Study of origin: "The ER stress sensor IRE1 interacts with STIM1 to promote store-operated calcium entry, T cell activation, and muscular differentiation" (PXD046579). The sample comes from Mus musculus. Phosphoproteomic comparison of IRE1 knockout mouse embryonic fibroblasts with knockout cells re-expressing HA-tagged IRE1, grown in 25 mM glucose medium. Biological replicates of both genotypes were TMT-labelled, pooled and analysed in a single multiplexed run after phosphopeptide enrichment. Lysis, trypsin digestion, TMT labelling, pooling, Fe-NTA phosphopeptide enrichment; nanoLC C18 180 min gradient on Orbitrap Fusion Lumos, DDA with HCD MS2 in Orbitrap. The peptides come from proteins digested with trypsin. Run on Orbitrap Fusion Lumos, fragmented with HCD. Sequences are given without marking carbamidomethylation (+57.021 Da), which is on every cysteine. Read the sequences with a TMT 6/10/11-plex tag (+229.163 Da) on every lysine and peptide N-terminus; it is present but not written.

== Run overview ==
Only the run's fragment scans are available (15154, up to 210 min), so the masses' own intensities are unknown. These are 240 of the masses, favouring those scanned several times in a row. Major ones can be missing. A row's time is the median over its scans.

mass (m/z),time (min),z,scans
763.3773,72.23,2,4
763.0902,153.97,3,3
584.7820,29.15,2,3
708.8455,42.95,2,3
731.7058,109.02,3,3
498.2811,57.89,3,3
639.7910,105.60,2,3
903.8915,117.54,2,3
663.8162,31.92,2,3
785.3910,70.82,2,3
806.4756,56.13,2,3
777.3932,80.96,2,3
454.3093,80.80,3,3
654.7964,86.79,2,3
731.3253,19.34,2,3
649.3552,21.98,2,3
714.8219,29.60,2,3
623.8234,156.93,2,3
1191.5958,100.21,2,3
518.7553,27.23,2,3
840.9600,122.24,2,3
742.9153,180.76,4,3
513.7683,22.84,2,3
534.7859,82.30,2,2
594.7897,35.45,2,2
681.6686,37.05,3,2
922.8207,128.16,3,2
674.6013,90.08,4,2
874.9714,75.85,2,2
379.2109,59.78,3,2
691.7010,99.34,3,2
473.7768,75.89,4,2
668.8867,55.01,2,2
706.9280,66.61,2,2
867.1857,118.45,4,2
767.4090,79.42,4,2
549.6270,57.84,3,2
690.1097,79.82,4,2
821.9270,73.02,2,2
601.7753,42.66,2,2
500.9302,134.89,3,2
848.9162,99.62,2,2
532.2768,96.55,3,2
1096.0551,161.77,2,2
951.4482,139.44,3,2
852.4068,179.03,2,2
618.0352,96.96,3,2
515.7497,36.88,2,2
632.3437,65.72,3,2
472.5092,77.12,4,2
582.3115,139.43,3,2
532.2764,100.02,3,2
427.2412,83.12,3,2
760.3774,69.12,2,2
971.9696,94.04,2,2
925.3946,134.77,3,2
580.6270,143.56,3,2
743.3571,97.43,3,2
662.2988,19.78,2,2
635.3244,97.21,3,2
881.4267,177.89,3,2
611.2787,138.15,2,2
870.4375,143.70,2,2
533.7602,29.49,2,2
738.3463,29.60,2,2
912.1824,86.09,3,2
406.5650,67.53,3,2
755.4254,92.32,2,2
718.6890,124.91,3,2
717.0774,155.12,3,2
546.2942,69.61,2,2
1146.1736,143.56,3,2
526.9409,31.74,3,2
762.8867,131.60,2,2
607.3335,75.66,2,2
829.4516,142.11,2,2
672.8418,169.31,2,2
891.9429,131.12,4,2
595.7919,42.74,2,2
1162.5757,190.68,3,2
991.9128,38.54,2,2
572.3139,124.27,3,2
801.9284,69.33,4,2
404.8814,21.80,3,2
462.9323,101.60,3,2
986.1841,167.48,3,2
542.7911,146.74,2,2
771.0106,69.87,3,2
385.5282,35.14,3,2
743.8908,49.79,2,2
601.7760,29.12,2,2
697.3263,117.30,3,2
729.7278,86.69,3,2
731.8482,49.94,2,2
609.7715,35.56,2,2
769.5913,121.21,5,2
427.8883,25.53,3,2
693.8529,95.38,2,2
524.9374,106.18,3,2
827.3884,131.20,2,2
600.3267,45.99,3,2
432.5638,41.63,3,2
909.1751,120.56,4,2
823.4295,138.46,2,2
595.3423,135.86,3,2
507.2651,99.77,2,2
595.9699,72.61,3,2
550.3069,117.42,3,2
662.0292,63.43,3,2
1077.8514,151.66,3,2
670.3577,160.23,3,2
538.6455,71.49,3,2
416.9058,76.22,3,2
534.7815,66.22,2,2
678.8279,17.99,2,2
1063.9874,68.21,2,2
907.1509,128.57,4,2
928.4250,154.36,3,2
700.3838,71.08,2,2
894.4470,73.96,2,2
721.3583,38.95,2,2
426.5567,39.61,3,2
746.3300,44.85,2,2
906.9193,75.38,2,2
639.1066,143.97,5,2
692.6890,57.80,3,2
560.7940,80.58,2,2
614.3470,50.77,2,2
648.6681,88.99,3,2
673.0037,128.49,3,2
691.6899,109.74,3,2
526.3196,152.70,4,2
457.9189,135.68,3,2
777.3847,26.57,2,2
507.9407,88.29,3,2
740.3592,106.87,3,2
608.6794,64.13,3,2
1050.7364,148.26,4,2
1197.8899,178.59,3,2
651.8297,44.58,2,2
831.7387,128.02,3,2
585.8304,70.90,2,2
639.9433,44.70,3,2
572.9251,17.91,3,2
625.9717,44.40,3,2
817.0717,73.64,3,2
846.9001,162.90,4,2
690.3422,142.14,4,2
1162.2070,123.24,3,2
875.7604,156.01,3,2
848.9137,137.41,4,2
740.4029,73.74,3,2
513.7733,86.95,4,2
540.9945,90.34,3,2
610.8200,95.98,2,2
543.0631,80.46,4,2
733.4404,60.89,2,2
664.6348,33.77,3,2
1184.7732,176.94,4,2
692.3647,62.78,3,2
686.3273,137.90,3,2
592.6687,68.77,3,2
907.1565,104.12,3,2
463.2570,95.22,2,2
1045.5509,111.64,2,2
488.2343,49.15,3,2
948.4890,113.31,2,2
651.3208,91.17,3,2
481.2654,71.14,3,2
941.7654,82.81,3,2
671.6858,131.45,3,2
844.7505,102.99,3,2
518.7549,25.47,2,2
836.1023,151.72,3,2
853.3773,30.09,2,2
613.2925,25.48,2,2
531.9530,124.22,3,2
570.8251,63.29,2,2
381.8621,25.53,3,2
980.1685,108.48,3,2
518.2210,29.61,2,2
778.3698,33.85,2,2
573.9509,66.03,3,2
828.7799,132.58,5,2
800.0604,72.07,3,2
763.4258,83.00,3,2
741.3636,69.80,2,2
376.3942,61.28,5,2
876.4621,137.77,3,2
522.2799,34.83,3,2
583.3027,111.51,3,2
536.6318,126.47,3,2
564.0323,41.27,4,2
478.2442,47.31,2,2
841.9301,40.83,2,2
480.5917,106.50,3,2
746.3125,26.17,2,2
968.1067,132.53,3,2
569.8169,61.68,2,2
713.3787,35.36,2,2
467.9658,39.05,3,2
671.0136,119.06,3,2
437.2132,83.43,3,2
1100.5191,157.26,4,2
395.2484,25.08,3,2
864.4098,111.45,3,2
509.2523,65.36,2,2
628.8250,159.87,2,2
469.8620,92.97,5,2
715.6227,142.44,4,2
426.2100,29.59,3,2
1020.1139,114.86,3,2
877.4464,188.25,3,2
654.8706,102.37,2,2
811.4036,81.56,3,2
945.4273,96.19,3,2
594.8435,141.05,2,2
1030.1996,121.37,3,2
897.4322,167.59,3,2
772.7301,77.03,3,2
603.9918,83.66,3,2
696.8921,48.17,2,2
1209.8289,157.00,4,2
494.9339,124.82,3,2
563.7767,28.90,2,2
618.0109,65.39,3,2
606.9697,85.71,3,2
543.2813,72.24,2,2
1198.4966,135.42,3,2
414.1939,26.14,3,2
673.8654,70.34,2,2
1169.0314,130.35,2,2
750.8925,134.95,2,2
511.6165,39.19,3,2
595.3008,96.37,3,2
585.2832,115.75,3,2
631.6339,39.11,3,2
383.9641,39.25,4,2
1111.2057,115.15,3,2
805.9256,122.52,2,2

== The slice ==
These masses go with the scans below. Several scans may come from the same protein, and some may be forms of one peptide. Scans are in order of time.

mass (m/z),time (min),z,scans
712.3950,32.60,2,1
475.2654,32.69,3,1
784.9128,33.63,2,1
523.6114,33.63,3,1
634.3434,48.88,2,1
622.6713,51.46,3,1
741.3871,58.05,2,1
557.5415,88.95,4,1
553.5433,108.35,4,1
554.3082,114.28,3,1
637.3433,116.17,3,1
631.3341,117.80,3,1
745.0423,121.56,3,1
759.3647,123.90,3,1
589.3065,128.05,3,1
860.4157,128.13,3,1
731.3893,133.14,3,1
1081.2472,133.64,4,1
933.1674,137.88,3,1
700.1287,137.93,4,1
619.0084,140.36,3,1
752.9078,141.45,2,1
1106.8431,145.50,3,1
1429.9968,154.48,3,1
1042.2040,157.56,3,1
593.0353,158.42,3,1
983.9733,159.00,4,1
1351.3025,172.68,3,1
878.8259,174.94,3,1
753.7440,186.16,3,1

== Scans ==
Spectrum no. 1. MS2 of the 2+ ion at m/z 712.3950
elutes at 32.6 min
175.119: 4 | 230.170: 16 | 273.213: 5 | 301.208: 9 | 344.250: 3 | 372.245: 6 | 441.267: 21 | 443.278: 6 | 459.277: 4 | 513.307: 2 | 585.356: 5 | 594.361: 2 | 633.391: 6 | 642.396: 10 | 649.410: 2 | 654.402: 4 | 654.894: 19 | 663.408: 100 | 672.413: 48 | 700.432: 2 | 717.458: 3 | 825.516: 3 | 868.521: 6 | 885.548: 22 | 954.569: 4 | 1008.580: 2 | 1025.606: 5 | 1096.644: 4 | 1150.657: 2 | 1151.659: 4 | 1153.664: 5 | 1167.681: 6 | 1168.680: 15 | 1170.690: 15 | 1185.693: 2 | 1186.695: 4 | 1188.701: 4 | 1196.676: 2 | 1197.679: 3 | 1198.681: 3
Ion assignments: 175.119 y1 +R; 717.458 y4 +GQK; 885.548 y6 +PA; 443.278 y6^2; 301.208 b1 +A; 372.245 b2 +A; 700.432 y4-NH3; 868.521 y6-NH3; 954.569 y7-H3PO4; 1025.606 y8-H3PO4; 513.307 y8-H3PO4^2; 441.267 b3-H3PO4; 273.213 a1; 344.250 a2; 663.408 prec-H3PO4^2; 230.170 cleaved tag
Proposed peptide: AAS(+79.97)PAGQKR
Posterior probability: 0.99

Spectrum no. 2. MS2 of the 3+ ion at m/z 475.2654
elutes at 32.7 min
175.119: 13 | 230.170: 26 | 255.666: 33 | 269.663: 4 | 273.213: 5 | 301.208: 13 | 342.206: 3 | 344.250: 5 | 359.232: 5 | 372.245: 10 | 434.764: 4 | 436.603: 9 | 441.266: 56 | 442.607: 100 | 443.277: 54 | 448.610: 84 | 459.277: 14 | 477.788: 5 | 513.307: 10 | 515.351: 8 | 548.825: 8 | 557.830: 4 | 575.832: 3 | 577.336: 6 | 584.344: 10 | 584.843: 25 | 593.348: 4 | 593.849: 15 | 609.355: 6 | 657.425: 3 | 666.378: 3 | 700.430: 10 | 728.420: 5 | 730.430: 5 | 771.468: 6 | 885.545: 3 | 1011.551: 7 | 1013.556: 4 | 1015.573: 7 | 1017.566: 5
Same neutral mass as scan 1, at another charge and at about the same time. Recurring here: scan 1's b1, b2, y1, y6 and y6^2.
Ion assignments: 175.119 y1 +R; 359.232 y4^2 +GQK; 885.545 y6 +PA; 443.277 y6^2; 301.208 b1 +A; 372.245 b2 +A; 515.351 y2-NH3; 700.430 y4-NH3; 771.468 y5-NH3; 434.764 y6-NH3^2; 477.788 y7-H3PO4^2; 513.307 y8-H3PO4^2; 441.266 b3-H3PO4; 609.355 b5-H3PO4; 666.378 b6-H3PO4; 273.213 a1; 344.250 a2; 442.607 prec-H3PO4^3; 230.170 cleaved tag
Proposed peptide: AAS(+79.97)PAGQKR
Posterior probability: 0.99

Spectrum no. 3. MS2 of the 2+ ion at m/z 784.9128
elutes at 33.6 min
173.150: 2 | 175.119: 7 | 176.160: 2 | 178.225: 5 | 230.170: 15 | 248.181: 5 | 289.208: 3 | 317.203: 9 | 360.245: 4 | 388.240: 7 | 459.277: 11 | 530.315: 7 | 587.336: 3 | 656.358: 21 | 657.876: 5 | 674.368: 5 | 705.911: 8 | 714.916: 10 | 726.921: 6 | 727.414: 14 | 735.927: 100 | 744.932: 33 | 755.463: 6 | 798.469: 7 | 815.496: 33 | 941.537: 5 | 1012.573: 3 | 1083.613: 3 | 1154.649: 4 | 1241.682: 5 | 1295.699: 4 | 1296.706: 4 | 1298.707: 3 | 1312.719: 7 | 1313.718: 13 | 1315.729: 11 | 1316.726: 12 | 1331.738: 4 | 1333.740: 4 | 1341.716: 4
Ion assignments: 175.119 y1 +R; 815.496 y5; 317.203 b1 +S; 388.240 b2 +A; 459.277 b3 +A; 530.315 b4 +A; 587.336 b5 +G; 798.469 y5-NH3; 941.537 y7-H3PO4; 1012.573 y8-H3PO4; 1083.613 y9-H3PO4; 1154.649 y10-H3PO4; 656.358 b6-H3PO4; 289.208 a1; 360.245 a2; 735.927 prec-H3PO4^2; 230.170 cleaved tag
Proposed peptide: SAAAGS(+79.97)PGKER
Posterior probability: 0.99

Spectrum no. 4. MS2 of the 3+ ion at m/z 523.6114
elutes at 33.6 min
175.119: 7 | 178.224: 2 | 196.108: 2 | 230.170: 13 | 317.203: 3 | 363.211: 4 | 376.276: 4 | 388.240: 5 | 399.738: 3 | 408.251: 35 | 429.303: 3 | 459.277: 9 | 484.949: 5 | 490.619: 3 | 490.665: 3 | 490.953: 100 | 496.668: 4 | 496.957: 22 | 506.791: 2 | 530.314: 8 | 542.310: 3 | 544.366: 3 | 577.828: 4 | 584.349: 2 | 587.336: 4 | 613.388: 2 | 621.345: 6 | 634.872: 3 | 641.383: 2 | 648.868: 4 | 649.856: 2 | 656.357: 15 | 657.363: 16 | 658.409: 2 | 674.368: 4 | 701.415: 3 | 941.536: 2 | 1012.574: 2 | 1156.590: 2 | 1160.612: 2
Same neutral mass as scan 3, at another charge and at about the same time. The peaks in common include scan 3's b1, b2, b3, b4, b5 and y1.
Ion assignments: 175.119 y1 +R; 408.251 y5^2; 317.203 b1 +S; 388.240 b2 +A; 459.277 b3 +A; 530.314 b4 +A; 587.336 b5 +G; 701.415 y4-NH3; 399.738 y5-NH3^2; 941.536 y7-H3PO4; 1012.574 y8-H3PO4; 506.791 y8-H3PO4^2; 542.310 y9-H3PO4^2; 577.828 y10-H3PO4^2; 656.357 b6-H3PO4; 584.349 b9-H3PO4^2; 648.868 b10-H3PO4^2; 490.953 prec-H3PO4^3; 641.383 int PGKE; 230.170 cleaved tag
Proposed peptide: SAAAGS(+79.97)PGKER
Posterior probability: 0.99

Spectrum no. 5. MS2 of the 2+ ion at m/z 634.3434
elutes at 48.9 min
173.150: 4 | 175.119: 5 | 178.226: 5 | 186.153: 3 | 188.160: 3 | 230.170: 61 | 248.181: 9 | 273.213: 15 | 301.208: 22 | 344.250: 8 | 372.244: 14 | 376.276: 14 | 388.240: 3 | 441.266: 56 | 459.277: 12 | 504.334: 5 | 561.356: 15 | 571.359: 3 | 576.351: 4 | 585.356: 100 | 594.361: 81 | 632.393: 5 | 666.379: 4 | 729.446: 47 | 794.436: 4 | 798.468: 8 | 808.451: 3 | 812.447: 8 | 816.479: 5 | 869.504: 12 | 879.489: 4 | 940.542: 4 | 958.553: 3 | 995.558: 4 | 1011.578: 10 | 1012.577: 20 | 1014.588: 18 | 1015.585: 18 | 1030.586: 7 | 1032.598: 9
Relative to scan 2, the neutral mass is about 156.10 Da lighter. Recurring here: that scan's b1 and b2. Moved by the same mass: scan 2's y6 to 729.446 (y5 here).
Ion assignments: 376.276 y1 +K; 504.334 y2 +Q; 561.356 y3 +G; 632.393 y4 +A; 729.446 y5 +P; 301.208 b1 +A; 372.244 b2 +A; 798.468 y6-H3PO4; 869.504 y7-H3PO4; 441.266 b3-H3PO4; 666.379 b6-H3PO4; 794.436 b7-H3PO4; 273.213 a1; 344.250 a2; 585.356 prec-H3PO4^2; 230.170 cleaved tag
Proposed peptide: AAS(+79.97)PAGQK
Posterior probability: 0.99

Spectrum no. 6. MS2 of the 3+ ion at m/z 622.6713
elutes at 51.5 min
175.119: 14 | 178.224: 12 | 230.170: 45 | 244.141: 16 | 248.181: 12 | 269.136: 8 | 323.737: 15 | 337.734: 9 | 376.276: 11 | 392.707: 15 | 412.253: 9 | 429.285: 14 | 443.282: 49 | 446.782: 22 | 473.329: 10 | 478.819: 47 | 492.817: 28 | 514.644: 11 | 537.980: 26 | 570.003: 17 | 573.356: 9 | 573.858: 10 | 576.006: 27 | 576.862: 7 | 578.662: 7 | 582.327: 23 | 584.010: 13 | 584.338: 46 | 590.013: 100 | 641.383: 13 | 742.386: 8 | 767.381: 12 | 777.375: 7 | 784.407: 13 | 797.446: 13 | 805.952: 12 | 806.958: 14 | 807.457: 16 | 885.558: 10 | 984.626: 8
Ion assignments: 175.119 y1 +R; 337.734 b2^2 +SK; 885.558 b4 +PN; 443.282 b4^2; 984.626 b5 +V; 492.817 b5^2; 576.862 b7^2 +PA; 641.383 b8^2 +E; 244.141 y2-H3PO4; 784.407 y7-H3PO4; 392.707 y7-H3PO4^2; 590.013 prec-H3PO4^3; 230.170 cleaved tag
Proposed peptide: SKPNVPAESRS(+79.97)R
Posterior probability: 0.80
Not ruled out: SKPNVPAES(+79.97)RSR (prob. 0.15)
Same sequence; the site is what is uncertain.

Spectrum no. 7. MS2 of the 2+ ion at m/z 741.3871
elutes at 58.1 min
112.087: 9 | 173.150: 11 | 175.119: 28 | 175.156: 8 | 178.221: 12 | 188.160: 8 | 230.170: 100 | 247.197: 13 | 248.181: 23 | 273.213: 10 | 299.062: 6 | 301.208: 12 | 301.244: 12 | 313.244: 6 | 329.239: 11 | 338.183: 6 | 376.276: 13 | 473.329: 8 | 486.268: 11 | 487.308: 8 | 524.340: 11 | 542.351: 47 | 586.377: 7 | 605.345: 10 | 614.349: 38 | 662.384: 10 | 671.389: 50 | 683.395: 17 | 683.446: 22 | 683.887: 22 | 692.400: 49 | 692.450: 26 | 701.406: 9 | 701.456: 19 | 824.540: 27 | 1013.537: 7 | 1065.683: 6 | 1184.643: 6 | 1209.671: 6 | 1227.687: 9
Ion assignments: 175.119 y1 +R; 486.268 y4 +PVD; 329.239 b1 +V; 487.308 b3 +AS; 586.377 b4 +V; 1209.671 b10-H3PO4; 605.345 b10-H3PO4^2; 301.244 a1; 692.400 prec-H3PO4^2; 112.087 immonium R-NH3; 230.170 cleaved tag
Proposed peptide: VASVSRS(+79.97)PVDR
Posterior probability: 0.75
Not ruled out: VASVS(+79.97)RSPVDR (prob. 0.20)
Same sequence; the site is what is uncertain.

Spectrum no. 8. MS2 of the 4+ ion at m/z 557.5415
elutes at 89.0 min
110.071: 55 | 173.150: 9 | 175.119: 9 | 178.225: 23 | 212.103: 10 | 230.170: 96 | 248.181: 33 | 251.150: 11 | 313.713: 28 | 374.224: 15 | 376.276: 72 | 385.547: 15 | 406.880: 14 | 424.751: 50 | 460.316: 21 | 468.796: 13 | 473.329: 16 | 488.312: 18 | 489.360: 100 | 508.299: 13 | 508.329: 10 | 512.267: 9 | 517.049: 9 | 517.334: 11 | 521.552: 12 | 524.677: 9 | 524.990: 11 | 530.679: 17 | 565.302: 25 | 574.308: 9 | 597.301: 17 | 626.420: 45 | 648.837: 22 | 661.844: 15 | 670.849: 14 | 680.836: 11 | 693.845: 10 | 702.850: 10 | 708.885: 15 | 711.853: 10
Ion assignments: 376.276 y1 +K; 489.360 y2 +L; 626.420 y3 +H; 313.713 y3^2; 468.796 y6^2 +PNV; 512.267 b6^2; 597.301 b8-H3PO4^2; 702.850 b10-H3PO4^2; 110.071 immonium H; 230.170 cleaved tag
Proposed peptide: YRNNVM(+15.99)TS(+79.97)PNVHLK
Posterior probability: 0.75
Not ruled out: YRNNVM(+15.99)T(+79.97)SPNVHLK (prob. 0.10)
Same sequence; the site is what is uncertain.

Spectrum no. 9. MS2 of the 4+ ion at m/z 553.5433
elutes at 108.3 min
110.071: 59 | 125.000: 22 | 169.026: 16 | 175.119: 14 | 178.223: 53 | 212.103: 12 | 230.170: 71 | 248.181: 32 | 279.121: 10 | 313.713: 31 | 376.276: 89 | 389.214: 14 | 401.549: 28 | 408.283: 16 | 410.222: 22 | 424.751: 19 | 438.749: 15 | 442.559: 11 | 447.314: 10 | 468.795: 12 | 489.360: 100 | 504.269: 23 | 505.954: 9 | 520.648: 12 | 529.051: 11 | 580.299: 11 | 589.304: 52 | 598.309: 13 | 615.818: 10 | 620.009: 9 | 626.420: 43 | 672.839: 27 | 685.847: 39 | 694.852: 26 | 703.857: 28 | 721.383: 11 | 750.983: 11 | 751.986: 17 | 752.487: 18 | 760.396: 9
Ion assignments: 376.276 y1 +K; 489.360 y2 +L; 626.420 y3 +H; 313.713 y3^2; 468.795 y6^2 +PNV; 389.214 b4^2; 438.749 b5^2 +V; 504.269 b6^2 +M; 760.396 b4-NH3; 589.304 b8-H3PO4^2; 694.852 b10-H3PO4^2; 529.051 prec-H3PO4^4; 212.103 int PN; 110.071 immonium H; 230.170 cleaved tag
Proposed peptide: YRNNVMTS(+79.97)PNVHLK
Posterior probability: 0.90
Not ruled out: YRNNVMT(+79.97)SPNVHLK (prob. 0.10)
Same sequence; the site is what is uncertain.

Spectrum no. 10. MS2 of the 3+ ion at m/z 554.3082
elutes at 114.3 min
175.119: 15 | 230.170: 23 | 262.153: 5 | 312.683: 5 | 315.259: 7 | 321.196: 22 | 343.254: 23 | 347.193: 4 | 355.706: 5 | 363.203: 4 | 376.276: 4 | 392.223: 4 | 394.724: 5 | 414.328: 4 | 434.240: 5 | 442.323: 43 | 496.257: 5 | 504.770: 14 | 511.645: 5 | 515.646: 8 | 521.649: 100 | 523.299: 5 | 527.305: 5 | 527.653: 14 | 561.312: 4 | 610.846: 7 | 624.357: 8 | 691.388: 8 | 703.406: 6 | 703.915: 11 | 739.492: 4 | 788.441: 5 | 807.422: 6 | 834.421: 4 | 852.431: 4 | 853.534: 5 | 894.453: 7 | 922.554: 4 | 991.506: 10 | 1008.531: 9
Ion assignments: 175.119 y1 +R; 321.196 y5^2; 343.254 b1 +L; 442.323 b2 +V; 739.492 b5 +LPS; 853.534 b6 +N; 527.305 y4-NH3; 624.357 y5-NH3; 312.683 y5-NH3^2; 355.706 y6-H3PO4^2; 1008.531 y9-H3PO4; 504.770 y9-H3PO4^2; 561.312 y10-H3PO4^2; 610.846 y11-H3PO4^2; 922.554 b7-H3PO4; 315.259 a1; 414.328 a2; 521.649 prec-H3PO4^3; 230.170 cleaved tag
Proposed peptide: LVLPSNS(+79.97)PNVRR
Posterior probability: 0.99

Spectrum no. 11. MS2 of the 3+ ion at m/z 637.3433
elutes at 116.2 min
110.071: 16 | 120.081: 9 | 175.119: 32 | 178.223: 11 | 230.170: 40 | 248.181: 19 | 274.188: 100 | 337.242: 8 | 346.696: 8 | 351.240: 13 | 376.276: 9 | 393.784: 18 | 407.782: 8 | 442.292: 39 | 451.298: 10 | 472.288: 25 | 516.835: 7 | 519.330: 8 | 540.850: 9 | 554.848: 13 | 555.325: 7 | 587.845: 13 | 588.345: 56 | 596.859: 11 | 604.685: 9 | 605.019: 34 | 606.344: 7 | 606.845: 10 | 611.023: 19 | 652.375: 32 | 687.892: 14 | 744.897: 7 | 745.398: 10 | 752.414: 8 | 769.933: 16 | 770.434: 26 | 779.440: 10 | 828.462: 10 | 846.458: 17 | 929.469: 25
Ion assignments: 175.119 y1 +R; 274.188 y2 +V; 929.469 y9; 351.240 b2^2 +KN; 407.782 b3^2 +L; 442.292 b4-H3PO4^2; 519.330 b6-H3PO4^2; 554.848 b7-H3PO4^2; 769.933 b11-H3PO4^2; 604.685 prec-H3PO4^3; 230.170 cleaved tag; 770.434 b11-H3PO4^2+i
Proposed peptide: KNLS(+79.97)PGAVESDVR
Posterior probability: 0.99

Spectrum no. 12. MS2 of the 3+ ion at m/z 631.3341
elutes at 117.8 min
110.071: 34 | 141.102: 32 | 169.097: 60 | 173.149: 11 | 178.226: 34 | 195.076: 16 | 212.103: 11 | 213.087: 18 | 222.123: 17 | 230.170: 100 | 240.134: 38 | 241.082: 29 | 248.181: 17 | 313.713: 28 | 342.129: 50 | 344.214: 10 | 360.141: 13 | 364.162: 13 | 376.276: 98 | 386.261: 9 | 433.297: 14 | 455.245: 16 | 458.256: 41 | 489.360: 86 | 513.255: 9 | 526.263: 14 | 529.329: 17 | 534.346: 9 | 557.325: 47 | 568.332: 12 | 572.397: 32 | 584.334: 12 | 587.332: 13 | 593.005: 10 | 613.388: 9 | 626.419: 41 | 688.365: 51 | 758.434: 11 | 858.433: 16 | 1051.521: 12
Against scan 9, this peptide measures about 319.16 Da lighter. Shared peaks include scan 9's y1, y2, y3 and y3^2.
Ion assignments: 376.276 y1 +K; 489.360 y2 +L; 626.419 y3 +H; 313.713 y3^2; 344.214 b1 +N; 458.256 b2 +N; 557.325 b3 +V; 688.365 b4 +M; 858.433 b6-H3PO4; 529.329 a3; 212.103 int PN; 110.071 immonium H; 230.170 cleaved tag
Proposed peptide: NNVMTS(+79.97)PNVHLK
Posterior probability: 0.85
Not ruled out: NNVMT(+79.97)SPNVHLK (prob. 0.10)
Same sequence; the site is what is uncertain.

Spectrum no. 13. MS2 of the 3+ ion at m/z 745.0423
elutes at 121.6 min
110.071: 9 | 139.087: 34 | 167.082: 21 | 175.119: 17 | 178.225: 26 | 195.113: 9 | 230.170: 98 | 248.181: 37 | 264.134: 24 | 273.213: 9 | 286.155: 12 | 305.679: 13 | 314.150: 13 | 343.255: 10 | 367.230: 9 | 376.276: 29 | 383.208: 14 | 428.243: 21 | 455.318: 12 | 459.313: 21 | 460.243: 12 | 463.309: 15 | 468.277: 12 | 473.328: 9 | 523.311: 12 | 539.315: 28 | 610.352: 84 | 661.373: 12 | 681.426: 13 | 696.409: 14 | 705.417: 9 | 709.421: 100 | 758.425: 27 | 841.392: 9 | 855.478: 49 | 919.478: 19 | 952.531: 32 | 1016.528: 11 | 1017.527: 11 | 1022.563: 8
Ion assignments: 376.276 y1 +K; 523.311 y2 +M(+15.99); 919.478 y6; 460.243 y6^2; 1016.528 y7 +P; 367.230 b1 +H; 468.277 b2 +T; 539.315 b3 +A; 610.352 b4 +A; 305.679 b4^2; 709.421 b5 +V; 459.313 y2-CH4SO; 661.373 y4-CH4SO; 758.425 y5-CH4SO; 855.478 y6-CH4SO; 428.243 y6-CH4SO^2; 952.531 y7-CH4SO; 1022.563 b8-H3PO4; 681.426 a5; 110.071 immonium H; 230.170 cleaved tag; 1017.527 y7+i
Proposed peptide: HTAAVPFS(+79.97)PPPPSDM(+15.99)K
Posterior probability: 0.99

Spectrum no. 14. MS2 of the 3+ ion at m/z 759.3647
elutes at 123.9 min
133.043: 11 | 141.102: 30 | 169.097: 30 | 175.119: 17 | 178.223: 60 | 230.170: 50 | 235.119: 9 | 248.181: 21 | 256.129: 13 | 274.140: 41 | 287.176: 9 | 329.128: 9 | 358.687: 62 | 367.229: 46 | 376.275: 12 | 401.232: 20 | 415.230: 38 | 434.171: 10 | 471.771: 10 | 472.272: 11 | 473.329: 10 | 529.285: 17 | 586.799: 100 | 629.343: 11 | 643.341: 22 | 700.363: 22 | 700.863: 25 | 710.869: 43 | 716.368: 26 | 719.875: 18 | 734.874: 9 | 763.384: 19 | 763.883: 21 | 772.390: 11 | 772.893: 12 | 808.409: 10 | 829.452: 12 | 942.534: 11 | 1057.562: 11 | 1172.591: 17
Ion assignments: 274.140 y3 +PAS; 434.171 y4 +C; 367.229 b1 +H; 716.368 b4 +PHD; 358.687 b4^2; 829.452 b5 +I; 415.230 b5^2; 942.534 b6 +I; 471.771 b6^2; 1057.562 b7 +D; 529.285 b7^2; 1172.591 b8 +D; 586.799 b8^2; 643.341 b9^2 +I; 700.363 b10^2 +N; 772.390 b12^2 +SG; 256.129 y3-H2O; 734.874 b11-H2O^2; 763.384 b12-H2O^2; 763.883 b12-NH3^2; 141.102 int PA-CO; 169.097 int PA; 235.119 int PH; 329.128 int CPA; 133.043 immonium C(cam); 230.170 cleaved tag; 472.272 b6^2+i; 700.863 b10^2+i; 772.893 b12^2+i
Proposed peptide: HPHDIIDDINSGAVECPAS
Posterior probability: 0.99

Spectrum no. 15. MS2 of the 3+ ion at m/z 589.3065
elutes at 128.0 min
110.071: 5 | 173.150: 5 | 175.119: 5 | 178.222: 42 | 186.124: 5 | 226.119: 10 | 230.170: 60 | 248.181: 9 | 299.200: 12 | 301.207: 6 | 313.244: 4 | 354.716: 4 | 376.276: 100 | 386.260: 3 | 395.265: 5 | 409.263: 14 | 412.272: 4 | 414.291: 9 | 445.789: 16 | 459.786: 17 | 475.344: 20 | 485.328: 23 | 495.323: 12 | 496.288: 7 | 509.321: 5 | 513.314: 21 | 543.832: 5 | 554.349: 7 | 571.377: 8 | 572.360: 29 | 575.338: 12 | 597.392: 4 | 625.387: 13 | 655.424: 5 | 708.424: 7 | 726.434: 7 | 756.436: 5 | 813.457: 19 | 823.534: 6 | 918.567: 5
Ion assignments: 175.119 y1 +R; 513.314 y4 +PQI; 756.436 y7 +GSV; 813.457 y8 +G; 301.207 b1 +A; 414.291 b2 +I; 485.328 b3 +A; 572.360 b4 +S; 496.288 y4-NH3; 554.349 b4-H2O; 625.387 b5-H2O; 726.434 b6-H3PO4; 230.170 cleaved tag
Proposed peptide: AIASAT(+79.97)EGGSVPQIR
Posterior probability: 0.90
Not ruled out: AIAS(+79.97)ATEGGSVPQIR (prob. 0.10)
Same sequence; the site is what is uncertain.

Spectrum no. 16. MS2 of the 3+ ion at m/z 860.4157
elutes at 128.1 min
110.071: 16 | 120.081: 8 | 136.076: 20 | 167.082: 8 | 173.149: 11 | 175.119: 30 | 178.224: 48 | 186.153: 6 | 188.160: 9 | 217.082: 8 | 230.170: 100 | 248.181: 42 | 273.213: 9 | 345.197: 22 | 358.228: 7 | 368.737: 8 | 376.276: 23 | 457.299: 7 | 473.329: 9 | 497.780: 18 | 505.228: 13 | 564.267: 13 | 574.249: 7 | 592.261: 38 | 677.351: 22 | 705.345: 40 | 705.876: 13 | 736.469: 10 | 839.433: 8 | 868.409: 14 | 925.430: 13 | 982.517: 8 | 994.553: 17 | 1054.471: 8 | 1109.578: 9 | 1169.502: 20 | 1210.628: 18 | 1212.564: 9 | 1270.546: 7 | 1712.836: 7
Ion assignments: 175.119 y1 +R; 736.469 y4 +GKF; 368.737 y4^2; 994.553 y6 +EE; 497.780 y6^2; 1109.578 y7 +D; 1210.628 y8 +T; 705.876 y10^2 +TV; 345.197 b1 +D; 505.228 b2 +C; 592.261 b3 +S; 705.345 b4 +I; 868.409 b5 +Y; 925.430 b6 +G; 1054.471 b7 +E; 1169.502 b8 +D; 1270.546 b9 +T; 574.249 b3-H2O; 564.267 a3; 677.351 a4; 217.082 int DT; 120.081 immonium F; 136.076 immonium Y; 230.170 cleaved tag
Proposed peptide: DCSIYGEDTVTDEEGKFR
Posterior probability: 0.99

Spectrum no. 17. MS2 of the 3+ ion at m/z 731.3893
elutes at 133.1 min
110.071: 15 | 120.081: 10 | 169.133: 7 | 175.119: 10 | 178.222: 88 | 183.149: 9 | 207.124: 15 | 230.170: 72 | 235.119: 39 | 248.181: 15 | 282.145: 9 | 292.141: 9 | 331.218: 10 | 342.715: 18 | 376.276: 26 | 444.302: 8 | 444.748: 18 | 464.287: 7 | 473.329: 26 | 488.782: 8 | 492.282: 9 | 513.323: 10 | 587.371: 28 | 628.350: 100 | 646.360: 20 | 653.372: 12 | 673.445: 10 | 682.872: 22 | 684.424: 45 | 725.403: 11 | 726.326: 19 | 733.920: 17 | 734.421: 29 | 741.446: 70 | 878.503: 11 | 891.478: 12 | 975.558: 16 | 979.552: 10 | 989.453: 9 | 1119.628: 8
Ion assignments: 376.276 y1 +K; 587.371 y3 +PN; 684.424 y4 +P; 342.715 y4^2; 741.446 y5 +G; 878.503 y6 +H; 975.558 y7 +P; 733.920 y12^2; 331.218 b1 +T; 444.302 b2 +L; 726.326 b4 +S(+79.97)D; 513.323 b3-H3PO4; 628.350 b4-H3PO4; 725.403 b5-H3PO4; 989.453 b7-H2O; 1119.628 b9-H3PO4; 207.124 int PH-CO; 235.119 int PH; 282.145 int PPS; 292.141 int PHG; 492.282 int PPSPL; 110.071 immonium H; 230.170 cleaved tag; 734.421 y12^2+i
Proposed peptide: TLS(+79.97)DPPSPLPHGPPNK
Posterior probability: 0.99

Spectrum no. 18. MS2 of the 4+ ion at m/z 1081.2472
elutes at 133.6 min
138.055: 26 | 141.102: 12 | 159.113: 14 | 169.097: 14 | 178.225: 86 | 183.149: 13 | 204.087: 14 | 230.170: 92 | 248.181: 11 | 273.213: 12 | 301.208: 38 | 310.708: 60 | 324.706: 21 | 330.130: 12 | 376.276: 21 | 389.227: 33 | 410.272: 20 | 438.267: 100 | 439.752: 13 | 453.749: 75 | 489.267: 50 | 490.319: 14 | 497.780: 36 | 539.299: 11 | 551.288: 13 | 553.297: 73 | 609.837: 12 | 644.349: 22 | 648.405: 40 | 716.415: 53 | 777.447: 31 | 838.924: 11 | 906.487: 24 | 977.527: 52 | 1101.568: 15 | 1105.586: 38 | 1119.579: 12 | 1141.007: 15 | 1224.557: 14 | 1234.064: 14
Ion assignments: 376.276 y1 +K; 490.319 y2 +N; 716.415 y4 +PE; 301.208 b1 +A; 438.267 b2 +H; 648.405 b4 +PI; 324.706 b4^2; 777.447 b5 +E; 389.227 b5^2; 906.487 b6 +E; 453.749 b6^2; 977.527 b7 +A; 489.267 b7^2; 1105.586 b8 +Q; 553.297 b8^2; 609.837 b9^2 +L; 1101.568 y7-H3PO4; 551.288 y7-H3PO4^2; 1224.557 y19-H3PO4^2; 644.349 b10-H2O^2; 273.213 a1; 410.272 a2; 141.102 int PA-CO; 169.097 int PA; 330.130 int EEA; 230.170 cleaved tag
Proposed peptide: AHPIEEAQLSVEENPATTCTDELENDCRS(+79.97)PENK
Posterior probability: 0.75
Not ruled out: AHPIEEAQLS(+79.97)VEENPATTCTDELENDCRSPENK (prob. 0.10)
Same sequence; the site is what is uncertain.

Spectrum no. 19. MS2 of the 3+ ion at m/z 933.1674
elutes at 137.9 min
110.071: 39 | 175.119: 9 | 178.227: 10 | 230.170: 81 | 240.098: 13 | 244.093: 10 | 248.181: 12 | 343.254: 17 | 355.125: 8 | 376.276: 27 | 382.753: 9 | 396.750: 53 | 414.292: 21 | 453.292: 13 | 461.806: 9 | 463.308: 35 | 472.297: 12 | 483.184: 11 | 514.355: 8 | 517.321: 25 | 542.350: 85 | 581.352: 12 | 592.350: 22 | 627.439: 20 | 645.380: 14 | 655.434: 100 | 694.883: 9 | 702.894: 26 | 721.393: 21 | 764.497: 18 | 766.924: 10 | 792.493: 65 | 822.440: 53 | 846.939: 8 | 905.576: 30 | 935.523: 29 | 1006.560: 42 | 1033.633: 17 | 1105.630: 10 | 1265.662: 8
Ion assignments: 376.276 y1 +K; 463.308 y2 +S; 592.350 y3 +E; 721.393 y4 +E; 822.440 y5 +T; 935.523 y6 +I; 1006.560 y7 +A; 1105.630 y8 +V; 1265.662 y9 +C; 343.254 b1 +L; 414.292 b2 +A; 542.350 b3 +Q; 655.434 b4 +I; 792.493 b5 +H; 396.750 b5^2; 905.576 b6 +I; 453.292 b6^2; 1033.633 b7 +Q; 517.321 b7^2; 581.352 b8^2 +Q; 645.380 b9^2 +Q; 702.894 b10^2 +D; 766.924 b11^2 +Q; 846.939 b12^2 +C; 514.355 a3; 627.439 a4; 764.497 a5; 244.093 int QD; 110.071 immonium H; 230.170 cleaved tag
Proposed peptide: LAQIHIQQQDQCVAITEESK
Posterior probability: 0.99

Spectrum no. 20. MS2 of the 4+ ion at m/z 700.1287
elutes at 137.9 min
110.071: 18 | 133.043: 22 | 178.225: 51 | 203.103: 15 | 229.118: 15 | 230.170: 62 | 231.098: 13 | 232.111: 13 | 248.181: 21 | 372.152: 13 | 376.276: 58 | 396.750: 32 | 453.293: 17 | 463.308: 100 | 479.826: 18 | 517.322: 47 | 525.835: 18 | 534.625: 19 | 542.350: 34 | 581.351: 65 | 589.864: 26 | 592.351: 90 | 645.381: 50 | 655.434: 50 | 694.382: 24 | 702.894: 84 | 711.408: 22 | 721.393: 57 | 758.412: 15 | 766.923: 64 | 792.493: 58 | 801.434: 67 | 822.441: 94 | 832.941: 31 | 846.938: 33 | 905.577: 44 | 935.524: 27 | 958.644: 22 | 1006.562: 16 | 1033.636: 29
The same neutral mass as scan 19, in a different charge state and at about the same time. Recurring here: that scan's b12^2, y1, y2, y3, y4, y5, y6 and y7.
Ion assignments: 376.276 y1 +K; 463.308 y2 +S; 592.351 y3 +E; 721.393 y4 +E; 822.441 y5 +T; 935.524 y6 +I; 1006.562 y7 +A; 542.350 b3 +LAQ; 655.434 b4 +I; 792.493 b5 +H; 396.750 b5^2; 905.577 b6 +I; 453.293 b6^2; 1033.636 b7 +Q; 517.322 b7^2; 581.351 b8^2 +Q; 645.381 b9^2 +Q; 702.894 b10^2 +D; 766.923 b11^2 +Q; 846.938 b12^2 +C; 694.382 b10-NH3^2; 758.412 b11-NH3^2; 203.103 int TE-CO; 231.098 int TE; 372.152 int QQD; 110.071 immonium H; 133.043 immonium C(cam); 230.170 cleaved tag
Proposed peptide: LAQIHIQQQDQCVAITEESK
Posterior probability: 0.99

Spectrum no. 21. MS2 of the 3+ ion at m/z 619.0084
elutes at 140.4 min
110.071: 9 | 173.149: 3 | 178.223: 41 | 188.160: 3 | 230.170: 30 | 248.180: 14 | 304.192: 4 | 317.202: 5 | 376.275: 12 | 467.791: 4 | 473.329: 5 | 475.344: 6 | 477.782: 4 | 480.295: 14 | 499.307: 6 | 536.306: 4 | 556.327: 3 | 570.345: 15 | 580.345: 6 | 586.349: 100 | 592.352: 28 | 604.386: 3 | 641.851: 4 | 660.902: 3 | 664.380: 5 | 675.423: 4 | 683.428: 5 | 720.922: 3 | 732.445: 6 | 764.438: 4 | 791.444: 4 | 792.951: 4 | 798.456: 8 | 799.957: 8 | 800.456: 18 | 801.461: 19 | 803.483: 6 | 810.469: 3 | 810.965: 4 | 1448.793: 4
Ion assignments: 376.275 y1 +K; 475.344 y2 +V; 604.386 y3 +E; 675.423 y4 +A; 732.445 y5 +G; 803.483 y6 +A; 480.295 y7^2 +R; 317.202 b1 +S; 664.380 y11-H3PO4^2; 720.922 y12-H3PO4^2; 499.307 b3-H3PO4; 570.345 b4-H3PO4; 683.428 b5-H3PO4; 798.456 b6-H3PO4; 477.782 b7-H3PO4^2; 641.851 b11-H3PO4^2; 586.349 prec-H3PO4^3; 230.170 cleaved tag
Proposed peptide: SLS(+79.97)AIDRAGAEVK
Posterior probability: 0.99

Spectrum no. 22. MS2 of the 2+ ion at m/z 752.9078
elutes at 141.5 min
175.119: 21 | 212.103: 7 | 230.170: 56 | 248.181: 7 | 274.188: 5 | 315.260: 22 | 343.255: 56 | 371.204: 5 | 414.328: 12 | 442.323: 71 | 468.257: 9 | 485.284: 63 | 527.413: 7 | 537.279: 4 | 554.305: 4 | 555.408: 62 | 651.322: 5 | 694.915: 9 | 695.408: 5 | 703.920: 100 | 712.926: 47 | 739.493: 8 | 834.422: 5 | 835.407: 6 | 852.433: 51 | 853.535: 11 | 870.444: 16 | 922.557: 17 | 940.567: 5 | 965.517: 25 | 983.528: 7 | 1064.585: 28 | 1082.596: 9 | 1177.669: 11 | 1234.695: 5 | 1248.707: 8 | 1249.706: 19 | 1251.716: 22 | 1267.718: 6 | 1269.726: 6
Against scan 10, the neutral mass is about 156.10 Da lighter. Shared peaks include scan 10's b1, b2, b5, b6 and y1.
Ion assignments: 175.119 y1 +R; 274.188 y2 +V; 485.284 y4 +PN; 343.255 b1 +L; 442.323 b2 +V; 555.408 b3 +L; 739.493 b5 +PS; 853.535 b6 +N; 371.204 y3-NH3; 468.257 y4-NH3; 554.305 y5-H3PO4; 852.433 y8-H3PO4; 965.517 y9-H3PO4; 1064.585 y10-H3PO4; 922.557 b7-H3PO4; 315.260 a1; 414.328 a2; 527.413 a3; 703.920 prec-H3PO4^2; 212.103 int PN; 230.170 cleaved tag
Proposed peptide: LVLPSNS(+79.97)PNVR
Posterior probability: 0.99

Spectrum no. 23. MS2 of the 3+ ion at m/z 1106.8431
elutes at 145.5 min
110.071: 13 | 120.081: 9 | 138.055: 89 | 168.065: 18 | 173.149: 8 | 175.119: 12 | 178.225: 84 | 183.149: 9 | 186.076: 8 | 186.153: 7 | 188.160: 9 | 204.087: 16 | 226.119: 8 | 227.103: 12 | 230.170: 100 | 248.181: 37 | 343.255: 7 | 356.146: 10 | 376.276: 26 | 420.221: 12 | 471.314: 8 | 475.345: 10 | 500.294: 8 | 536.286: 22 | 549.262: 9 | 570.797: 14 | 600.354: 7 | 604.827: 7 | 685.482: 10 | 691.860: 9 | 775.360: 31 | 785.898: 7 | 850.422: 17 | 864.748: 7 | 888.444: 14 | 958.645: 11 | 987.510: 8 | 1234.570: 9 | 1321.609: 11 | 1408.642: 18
Ion assignments: 175.119 y1 +R; 420.221 y4 +TSG; 549.262 y5 +E; 775.360 y7 +PE; 888.444 y8 +L; 987.510 y9 +V; 1234.570 y11 +SC; 1321.609 y12 +S; 1408.642 y13 +S; 343.255 b1 +L; 471.314 b2 +Q; 600.354 b3 +E; 536.286 b7^2; 570.797 b8-H3PO4^2; 691.860 b10-H3PO4^2; 785.898 b12-H3PO4^2; 850.422 b13-H3PO4^2; 356.146 int PEE; 230.170 cleaved tag
Proposed peptide: LQEAREDS(+79.97)LESTEISSSCVLPEETSGR
Posterior probability: 0.99

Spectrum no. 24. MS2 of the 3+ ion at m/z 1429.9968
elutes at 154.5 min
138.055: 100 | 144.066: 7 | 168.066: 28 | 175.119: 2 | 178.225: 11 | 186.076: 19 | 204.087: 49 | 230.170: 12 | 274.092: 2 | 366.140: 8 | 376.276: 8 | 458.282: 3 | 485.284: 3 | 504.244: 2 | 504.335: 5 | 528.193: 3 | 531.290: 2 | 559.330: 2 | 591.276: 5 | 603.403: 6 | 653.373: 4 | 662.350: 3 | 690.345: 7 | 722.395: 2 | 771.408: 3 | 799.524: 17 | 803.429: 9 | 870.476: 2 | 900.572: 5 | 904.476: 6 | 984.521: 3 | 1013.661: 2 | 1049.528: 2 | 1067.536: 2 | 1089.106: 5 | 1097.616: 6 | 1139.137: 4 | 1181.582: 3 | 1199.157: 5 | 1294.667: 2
Ion assignments: 376.276 y1 +K; 504.335 y2 +Q; 603.403 y3 +V; 799.524 y5 +PV; 900.572 y6 +T; 1013.661 y7 +L; 504.244 b2 +CN; 591.276 b3 +S; 690.345 b4 +V; 803.429 b5 +L; 904.476 b6 +T; 1067.536 b7 +Y; 1181.582 b8 +N; 1294.667 b9 +L; 1049.528 b7-H2O; 662.350 a4; 138.055 ox HexNAc fragment; 144.066 ox HexNAc fragment; 168.066 ox HexNAc-2H2O; 186.076 ox HexNAc-H2O; 204.087 ox HexNAc; 366.140 ox HexHexNAc; 528.193 ox Hex2HexNAc; 1097.616 Y0^2; 1199.157 Y1^2; 230.170 cleaved tag
Proposed peptide: CNSVLTYNLTPVVQK, glycosylated (about 2093 Da of glycan, composition uncertain), taking the precursor as the M+1 isotope peak
Posterior probability: 0.90

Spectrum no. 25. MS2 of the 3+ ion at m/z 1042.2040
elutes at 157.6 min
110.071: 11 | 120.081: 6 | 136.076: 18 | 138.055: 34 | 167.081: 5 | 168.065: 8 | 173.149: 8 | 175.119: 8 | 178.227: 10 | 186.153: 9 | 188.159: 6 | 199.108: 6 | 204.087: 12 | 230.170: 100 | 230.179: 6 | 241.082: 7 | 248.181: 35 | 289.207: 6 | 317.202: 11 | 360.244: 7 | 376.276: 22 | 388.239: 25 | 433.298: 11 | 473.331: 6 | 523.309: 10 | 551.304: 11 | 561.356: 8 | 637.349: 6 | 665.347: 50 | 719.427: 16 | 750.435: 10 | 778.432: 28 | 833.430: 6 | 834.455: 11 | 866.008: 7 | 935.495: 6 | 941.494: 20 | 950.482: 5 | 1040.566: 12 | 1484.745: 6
Ion assignments: 376.276 y1 +K; 433.298 y2 +G; 561.356 y3 +Q; 719.427 y5 +SA; 834.455 y6 +D; 317.202 b1 +S; 388.239 b2 +A; 551.304 b3 +Y; 665.347 b4 +N; 778.432 b5 +I; 941.494 b6 +Y; 1040.566 b7 +V; 289.207 a1; 360.244 a2; 523.309 a3; 637.349 a4; 750.435 a5; 120.081 immonium F; 136.076 immonium Y; 230.170 cleaved tag
Proposed peptide: SAYNIYVSESFQEAKDDSAQGK
Posterior probability: 0.99

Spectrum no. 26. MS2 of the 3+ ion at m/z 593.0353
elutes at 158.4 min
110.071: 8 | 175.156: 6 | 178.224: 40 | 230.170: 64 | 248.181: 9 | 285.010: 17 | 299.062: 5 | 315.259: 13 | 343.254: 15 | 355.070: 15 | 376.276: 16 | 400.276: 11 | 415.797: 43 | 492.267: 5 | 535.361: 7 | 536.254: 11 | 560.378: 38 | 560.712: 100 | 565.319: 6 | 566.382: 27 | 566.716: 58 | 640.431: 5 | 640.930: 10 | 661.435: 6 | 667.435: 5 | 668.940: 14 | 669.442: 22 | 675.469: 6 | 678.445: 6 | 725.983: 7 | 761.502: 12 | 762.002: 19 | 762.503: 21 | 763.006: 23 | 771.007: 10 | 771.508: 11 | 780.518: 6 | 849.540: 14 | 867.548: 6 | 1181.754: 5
Ion assignments: 376.276 y1 +K; 415.797 y3^2 +PK; 343.254 b1 +I; 400.276 b2 +G; 667.435 b5 +PLG; 780.518 b6 +L; 535.361 y6-H3PO4^2; 640.431 y8-H3PO4^2; 668.940 y9-H3PO4^2; 762.503 b6-H2O; 849.540 b7-H3PO4; 315.259 a1; 560.378 prec-H3PO4^3; 230.170 cleaved tag; 669.442 y9-H3PO4^2+i
Proposed peptide: IGPLGLS(+79.97)PKK
Posterior probability: 0.99

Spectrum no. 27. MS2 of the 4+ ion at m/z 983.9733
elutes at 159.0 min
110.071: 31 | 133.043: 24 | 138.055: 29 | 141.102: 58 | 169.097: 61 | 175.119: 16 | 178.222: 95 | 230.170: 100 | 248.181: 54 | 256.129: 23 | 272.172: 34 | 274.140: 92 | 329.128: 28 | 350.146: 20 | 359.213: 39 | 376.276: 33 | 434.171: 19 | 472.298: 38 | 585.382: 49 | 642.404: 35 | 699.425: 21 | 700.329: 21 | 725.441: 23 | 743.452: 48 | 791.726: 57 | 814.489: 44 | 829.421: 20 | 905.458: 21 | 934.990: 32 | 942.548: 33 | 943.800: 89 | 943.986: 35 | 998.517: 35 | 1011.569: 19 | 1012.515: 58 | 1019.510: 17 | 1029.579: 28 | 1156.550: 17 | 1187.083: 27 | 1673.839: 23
Against scan 14, this peptide measures about 1656.79 Da heavier. Recurring here: scan 14's y3 and y4. Moved by the same mass, divided by the ion's charge: that scan's b4^2 to 1187.083 (b20^2 here).
Ion assignments: 274.140 y3 +PAS; 434.171 y4 +C; 359.213 b1 +E; 472.298 b2 +I; 585.382 b3 +L; 642.404 b4 +G; 743.452 b5 +T; 814.489 b6 +A; 942.548 b7 +Q; 1029.579 b8 +S; 1673.839 b14; 943.986 b16^2 +GR; 1012.515 b17^2 +H; 1187.083 b20^2 +PHD; 791.726 b20^3; 829.421 b21^3 +I; 905.458 b23^3 +ID; 943.800 b24^3 +D; 1019.510 b26^3 +IN; 256.129 y3-H2O; 725.441 b5-H2O; 1011.569 b8-H2O; 141.102 int PA-CO; 169.097 int PA; 329.128 int CPA; 350.146 int PHD; 110.071 immonium H; 133.043 immonium C(cam); 230.170 cleaved tag
Proposed peptide: EILGTAQSVGCNVDGRHPHDIIDDINSGAVECPAS
Posterior probability: 0.99

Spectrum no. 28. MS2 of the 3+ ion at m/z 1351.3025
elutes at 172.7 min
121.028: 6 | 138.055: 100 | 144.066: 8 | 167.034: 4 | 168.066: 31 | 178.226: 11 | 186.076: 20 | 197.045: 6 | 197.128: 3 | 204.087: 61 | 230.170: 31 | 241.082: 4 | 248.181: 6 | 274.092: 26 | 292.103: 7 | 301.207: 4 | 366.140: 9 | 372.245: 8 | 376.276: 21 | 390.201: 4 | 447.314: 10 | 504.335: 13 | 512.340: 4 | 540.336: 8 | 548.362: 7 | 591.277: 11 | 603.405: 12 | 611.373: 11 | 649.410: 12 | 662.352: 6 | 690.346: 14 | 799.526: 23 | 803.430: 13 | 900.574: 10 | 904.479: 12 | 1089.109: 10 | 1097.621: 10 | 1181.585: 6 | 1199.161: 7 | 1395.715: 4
Ion assignments: 376.276 y1 +K; 504.335 y2 +Q; 603.405 y3 +V; 799.526 y5 +PV; 900.574 y6 +T; 390.201 b1 +C; 591.277 b3 +NS; 690.346 b4 +V; 803.430 b5 +L; 904.479 b6 +T; 1181.585 b8 +YN; 1395.715 b10 +LT; 662.352 a4; 138.055 ox HexNAc fragment; 144.066 ox HexNAc fragment; 168.066 ox HexNAc-2H2O; 186.076 ox HexNAc-H2O; 204.087 ox HexNAc; 366.140 ox HexHexNAc; 1097.621 Y0^2; 1199.161 Y1^2; 197.128 int PV; 230.170 cleaved tag
Proposed peptide: CNSVLTYNLTPVVQK with an N-glycan of about 1858 Da, composition not settled
Posterior probability: 0.90

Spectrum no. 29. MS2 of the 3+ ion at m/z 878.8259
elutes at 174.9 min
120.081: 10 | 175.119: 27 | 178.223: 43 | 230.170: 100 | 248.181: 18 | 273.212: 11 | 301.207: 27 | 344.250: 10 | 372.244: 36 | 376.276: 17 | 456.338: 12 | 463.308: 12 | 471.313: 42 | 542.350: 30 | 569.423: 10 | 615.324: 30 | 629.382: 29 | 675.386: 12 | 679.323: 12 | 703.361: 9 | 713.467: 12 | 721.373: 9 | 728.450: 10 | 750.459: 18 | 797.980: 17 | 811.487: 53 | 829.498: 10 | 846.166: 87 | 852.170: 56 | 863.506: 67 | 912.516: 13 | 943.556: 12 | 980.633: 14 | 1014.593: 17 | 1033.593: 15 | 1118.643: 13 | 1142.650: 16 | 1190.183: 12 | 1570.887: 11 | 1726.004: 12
Ion assignments: 175.119 y1 +R; 713.467 y6; 943.556 y8 +TE; 1014.593 y9 +A; 1142.650 y10 +Q; 750.459 y11^2 +K; 1726.004 y13 +PE; 863.506 y13^2; 301.207 b1 +A; 372.244 b2 +A; 471.313 b3 +V; 542.350 b4 +A; 629.382 b5 +S; 728.450 b6 +V; 1033.593 y17-H3PO4^2; 1118.643 y19-H3PO4^2; 811.487 b7-H3PO4; 912.516 b14-H3PO4^2; 273.212 a1; 344.250 a2; 846.166 prec-H3PO4^3; 230.170 cleaved tag
Proposed peptide: AAVASVT(+79.97)PEKQATELALLQR
Posterior probability: 0.99

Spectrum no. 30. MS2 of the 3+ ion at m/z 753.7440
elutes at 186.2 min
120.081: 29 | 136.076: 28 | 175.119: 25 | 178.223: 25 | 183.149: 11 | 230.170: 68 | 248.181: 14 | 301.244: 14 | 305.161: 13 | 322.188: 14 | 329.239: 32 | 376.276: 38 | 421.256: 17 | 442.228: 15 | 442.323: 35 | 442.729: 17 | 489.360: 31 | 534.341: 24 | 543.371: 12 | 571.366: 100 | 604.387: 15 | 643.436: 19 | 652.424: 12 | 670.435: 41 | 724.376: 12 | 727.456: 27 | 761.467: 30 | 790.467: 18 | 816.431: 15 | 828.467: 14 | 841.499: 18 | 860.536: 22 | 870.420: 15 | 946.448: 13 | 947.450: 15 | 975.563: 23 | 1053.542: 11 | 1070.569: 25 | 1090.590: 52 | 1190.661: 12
Ion assignments: 175.119 y1 +R; 322.188 y2 +F; 421.256 y3 +V; 534.341 y4 +I; 761.467 y6 +NI; 860.536 y7 +V; 975.563 y8 +D; 1090.590 y9 +D; 329.239 b1 +V; 442.323 b2 +I; 571.366 b3 +E; 670.435 b4 +V; 727.456 b5 +G; 841.499 b6 +N; 1070.569 b8 +ND; 305.161 y2-NH3; 652.424 b4-H2O; 1053.542 b8-NH3; 301.244 a1; 543.371 a3; 442.228 int DVNI; 120.081 immonium F; 230.170 cleaved tag
Proposed peptide: VIEVGNNDVDDVNIIVFR
Posterior probability: 0.99

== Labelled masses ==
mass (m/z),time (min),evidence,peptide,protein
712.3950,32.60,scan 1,AAS(+79.97)PAGQKR,Cenpc
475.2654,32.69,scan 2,AAS(+79.97)PAGQKR,Cenpc
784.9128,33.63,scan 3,SAAAGS(+79.97)PGKER,Pcnt
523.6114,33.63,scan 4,SAAAGS(+79.97)PGKER,Pcnt
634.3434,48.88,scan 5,AAS(+79.97)PAGQK,Cenpc
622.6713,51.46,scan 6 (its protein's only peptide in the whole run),SKPNVPAESRS(+79.97)R (site uncertain),Srsf4 (rests on one peptide)
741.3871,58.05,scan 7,VASVSRS(+79.97)PVDR (site uncertain),Cenpc
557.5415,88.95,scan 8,YRNNVM(+15.99)TS(+79.97)PNVHLK (site uncertain),Cenpc
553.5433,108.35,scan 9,YRNNVMTS(+79.97)PNVHLK (site uncertain),Cenpc
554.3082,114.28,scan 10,LVLPSNS(+79.97)PNVRR,Cenpc
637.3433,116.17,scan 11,KNLS(+79.97)PGAVESDVR,Copa
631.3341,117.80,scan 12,NNVMTS(+79.97)PNVHLK (site uncertain),Cenpc
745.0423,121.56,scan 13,HTAAVPFS(+79.97)PPPPSDM(+15.99)K,Cenpc
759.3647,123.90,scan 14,HPHDIIDDINSGAVECPAS,Rpl12
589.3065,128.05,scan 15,AIASAT(+79.97)EGGSVPQIR (site uncertain),Aifm1
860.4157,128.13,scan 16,DCSIYGEDTVTDEEGKFR,Nomo1
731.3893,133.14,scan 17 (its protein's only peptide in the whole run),TLS(+79.97)DPPSPLPHGPPNK,Asap1 (rests on one peptide)
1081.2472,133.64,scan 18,AHPIEEAQLSVEENPATTCTDELENDCRS(+79.97)PENK (site uncertain),Cenpc
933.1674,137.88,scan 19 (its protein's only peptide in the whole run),LAQIHIQQQDQCVAITEESK,Dctn3 (rests on one peptide)
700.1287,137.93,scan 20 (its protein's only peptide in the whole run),LAQIHIQQQDQCVAITEESK,Dctn3 (rests on one peptide)
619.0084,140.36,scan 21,SLS(+79.97)AIDRAGAEVK,Aifm1
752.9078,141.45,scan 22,LVLPSNS(+79.97)PNVR,Cenpc
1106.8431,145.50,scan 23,LQEAREDS(+79.97)LESTEISSSCVLPEETSGR,Pcnt
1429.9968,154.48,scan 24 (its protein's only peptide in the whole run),"CNSVLTYNLTPVVQK with an N-glycan of about 2093 Da, composition not settled, taking the precursor as the M+1 isotope peak",Lamp2 (rests on one peptide)
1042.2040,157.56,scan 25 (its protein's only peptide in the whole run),SAYNIYVSESFQEAKDDSAQGK,Tfam (rests on one peptide)
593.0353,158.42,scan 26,IGPLGLS(+79.97)PKK,Rpl12
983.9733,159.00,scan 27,EILGTAQSVGCNVDGRHPHDIIDDINSGAVECPAS,Rpl12
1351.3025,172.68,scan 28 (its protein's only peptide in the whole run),CNSVLTYNLTPVVQK plus an N-glycan near 1858 Da; its composition is open,Lamp2 (rests on one peptide)
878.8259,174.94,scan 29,AAVASVT(+79.97)PEKQATELALLQR,Arhgef2
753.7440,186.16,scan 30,VIEVGNNDVDDVNIIVFR,Nomo1

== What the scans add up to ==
- Scans 1, 2, 5, 7, 8, 9, 10, 12, 13, 18 and 22: 9 peptides of Centromere protein C (Cenpc, P49452). These scans cover residues 143-162, 251-266, 335-367, 605-618 and 693-704 of its 906 residues.
- Scans 3, 4 and 23: 2 peptides of Pericentrin (Pcnt, P48725). These scans cover residues 425-451 and 2833-2843 of its 2898 residues.
- Scans 14, 26 and 27: 3 peptides of Large ribosomal subunit protein uL11 (Rpl12, P35979). These scans cover residues 32-41 and 131-165 of its 165 residues.
- Scans 15 and 21: 2 peptides of Apoptosis-inducing factor 1, mitochondrial (Aifm1, Q9Z0X1). These scans cover residues 112-126 and 265-277 of its 612 residues.
- Scans 16 and 30: 2 peptides of BOS complex subunit NOMO1 (Nomo1, Q6GQT9). These scans cover residues 979-996 and 1027-1044 of its 1214 residues.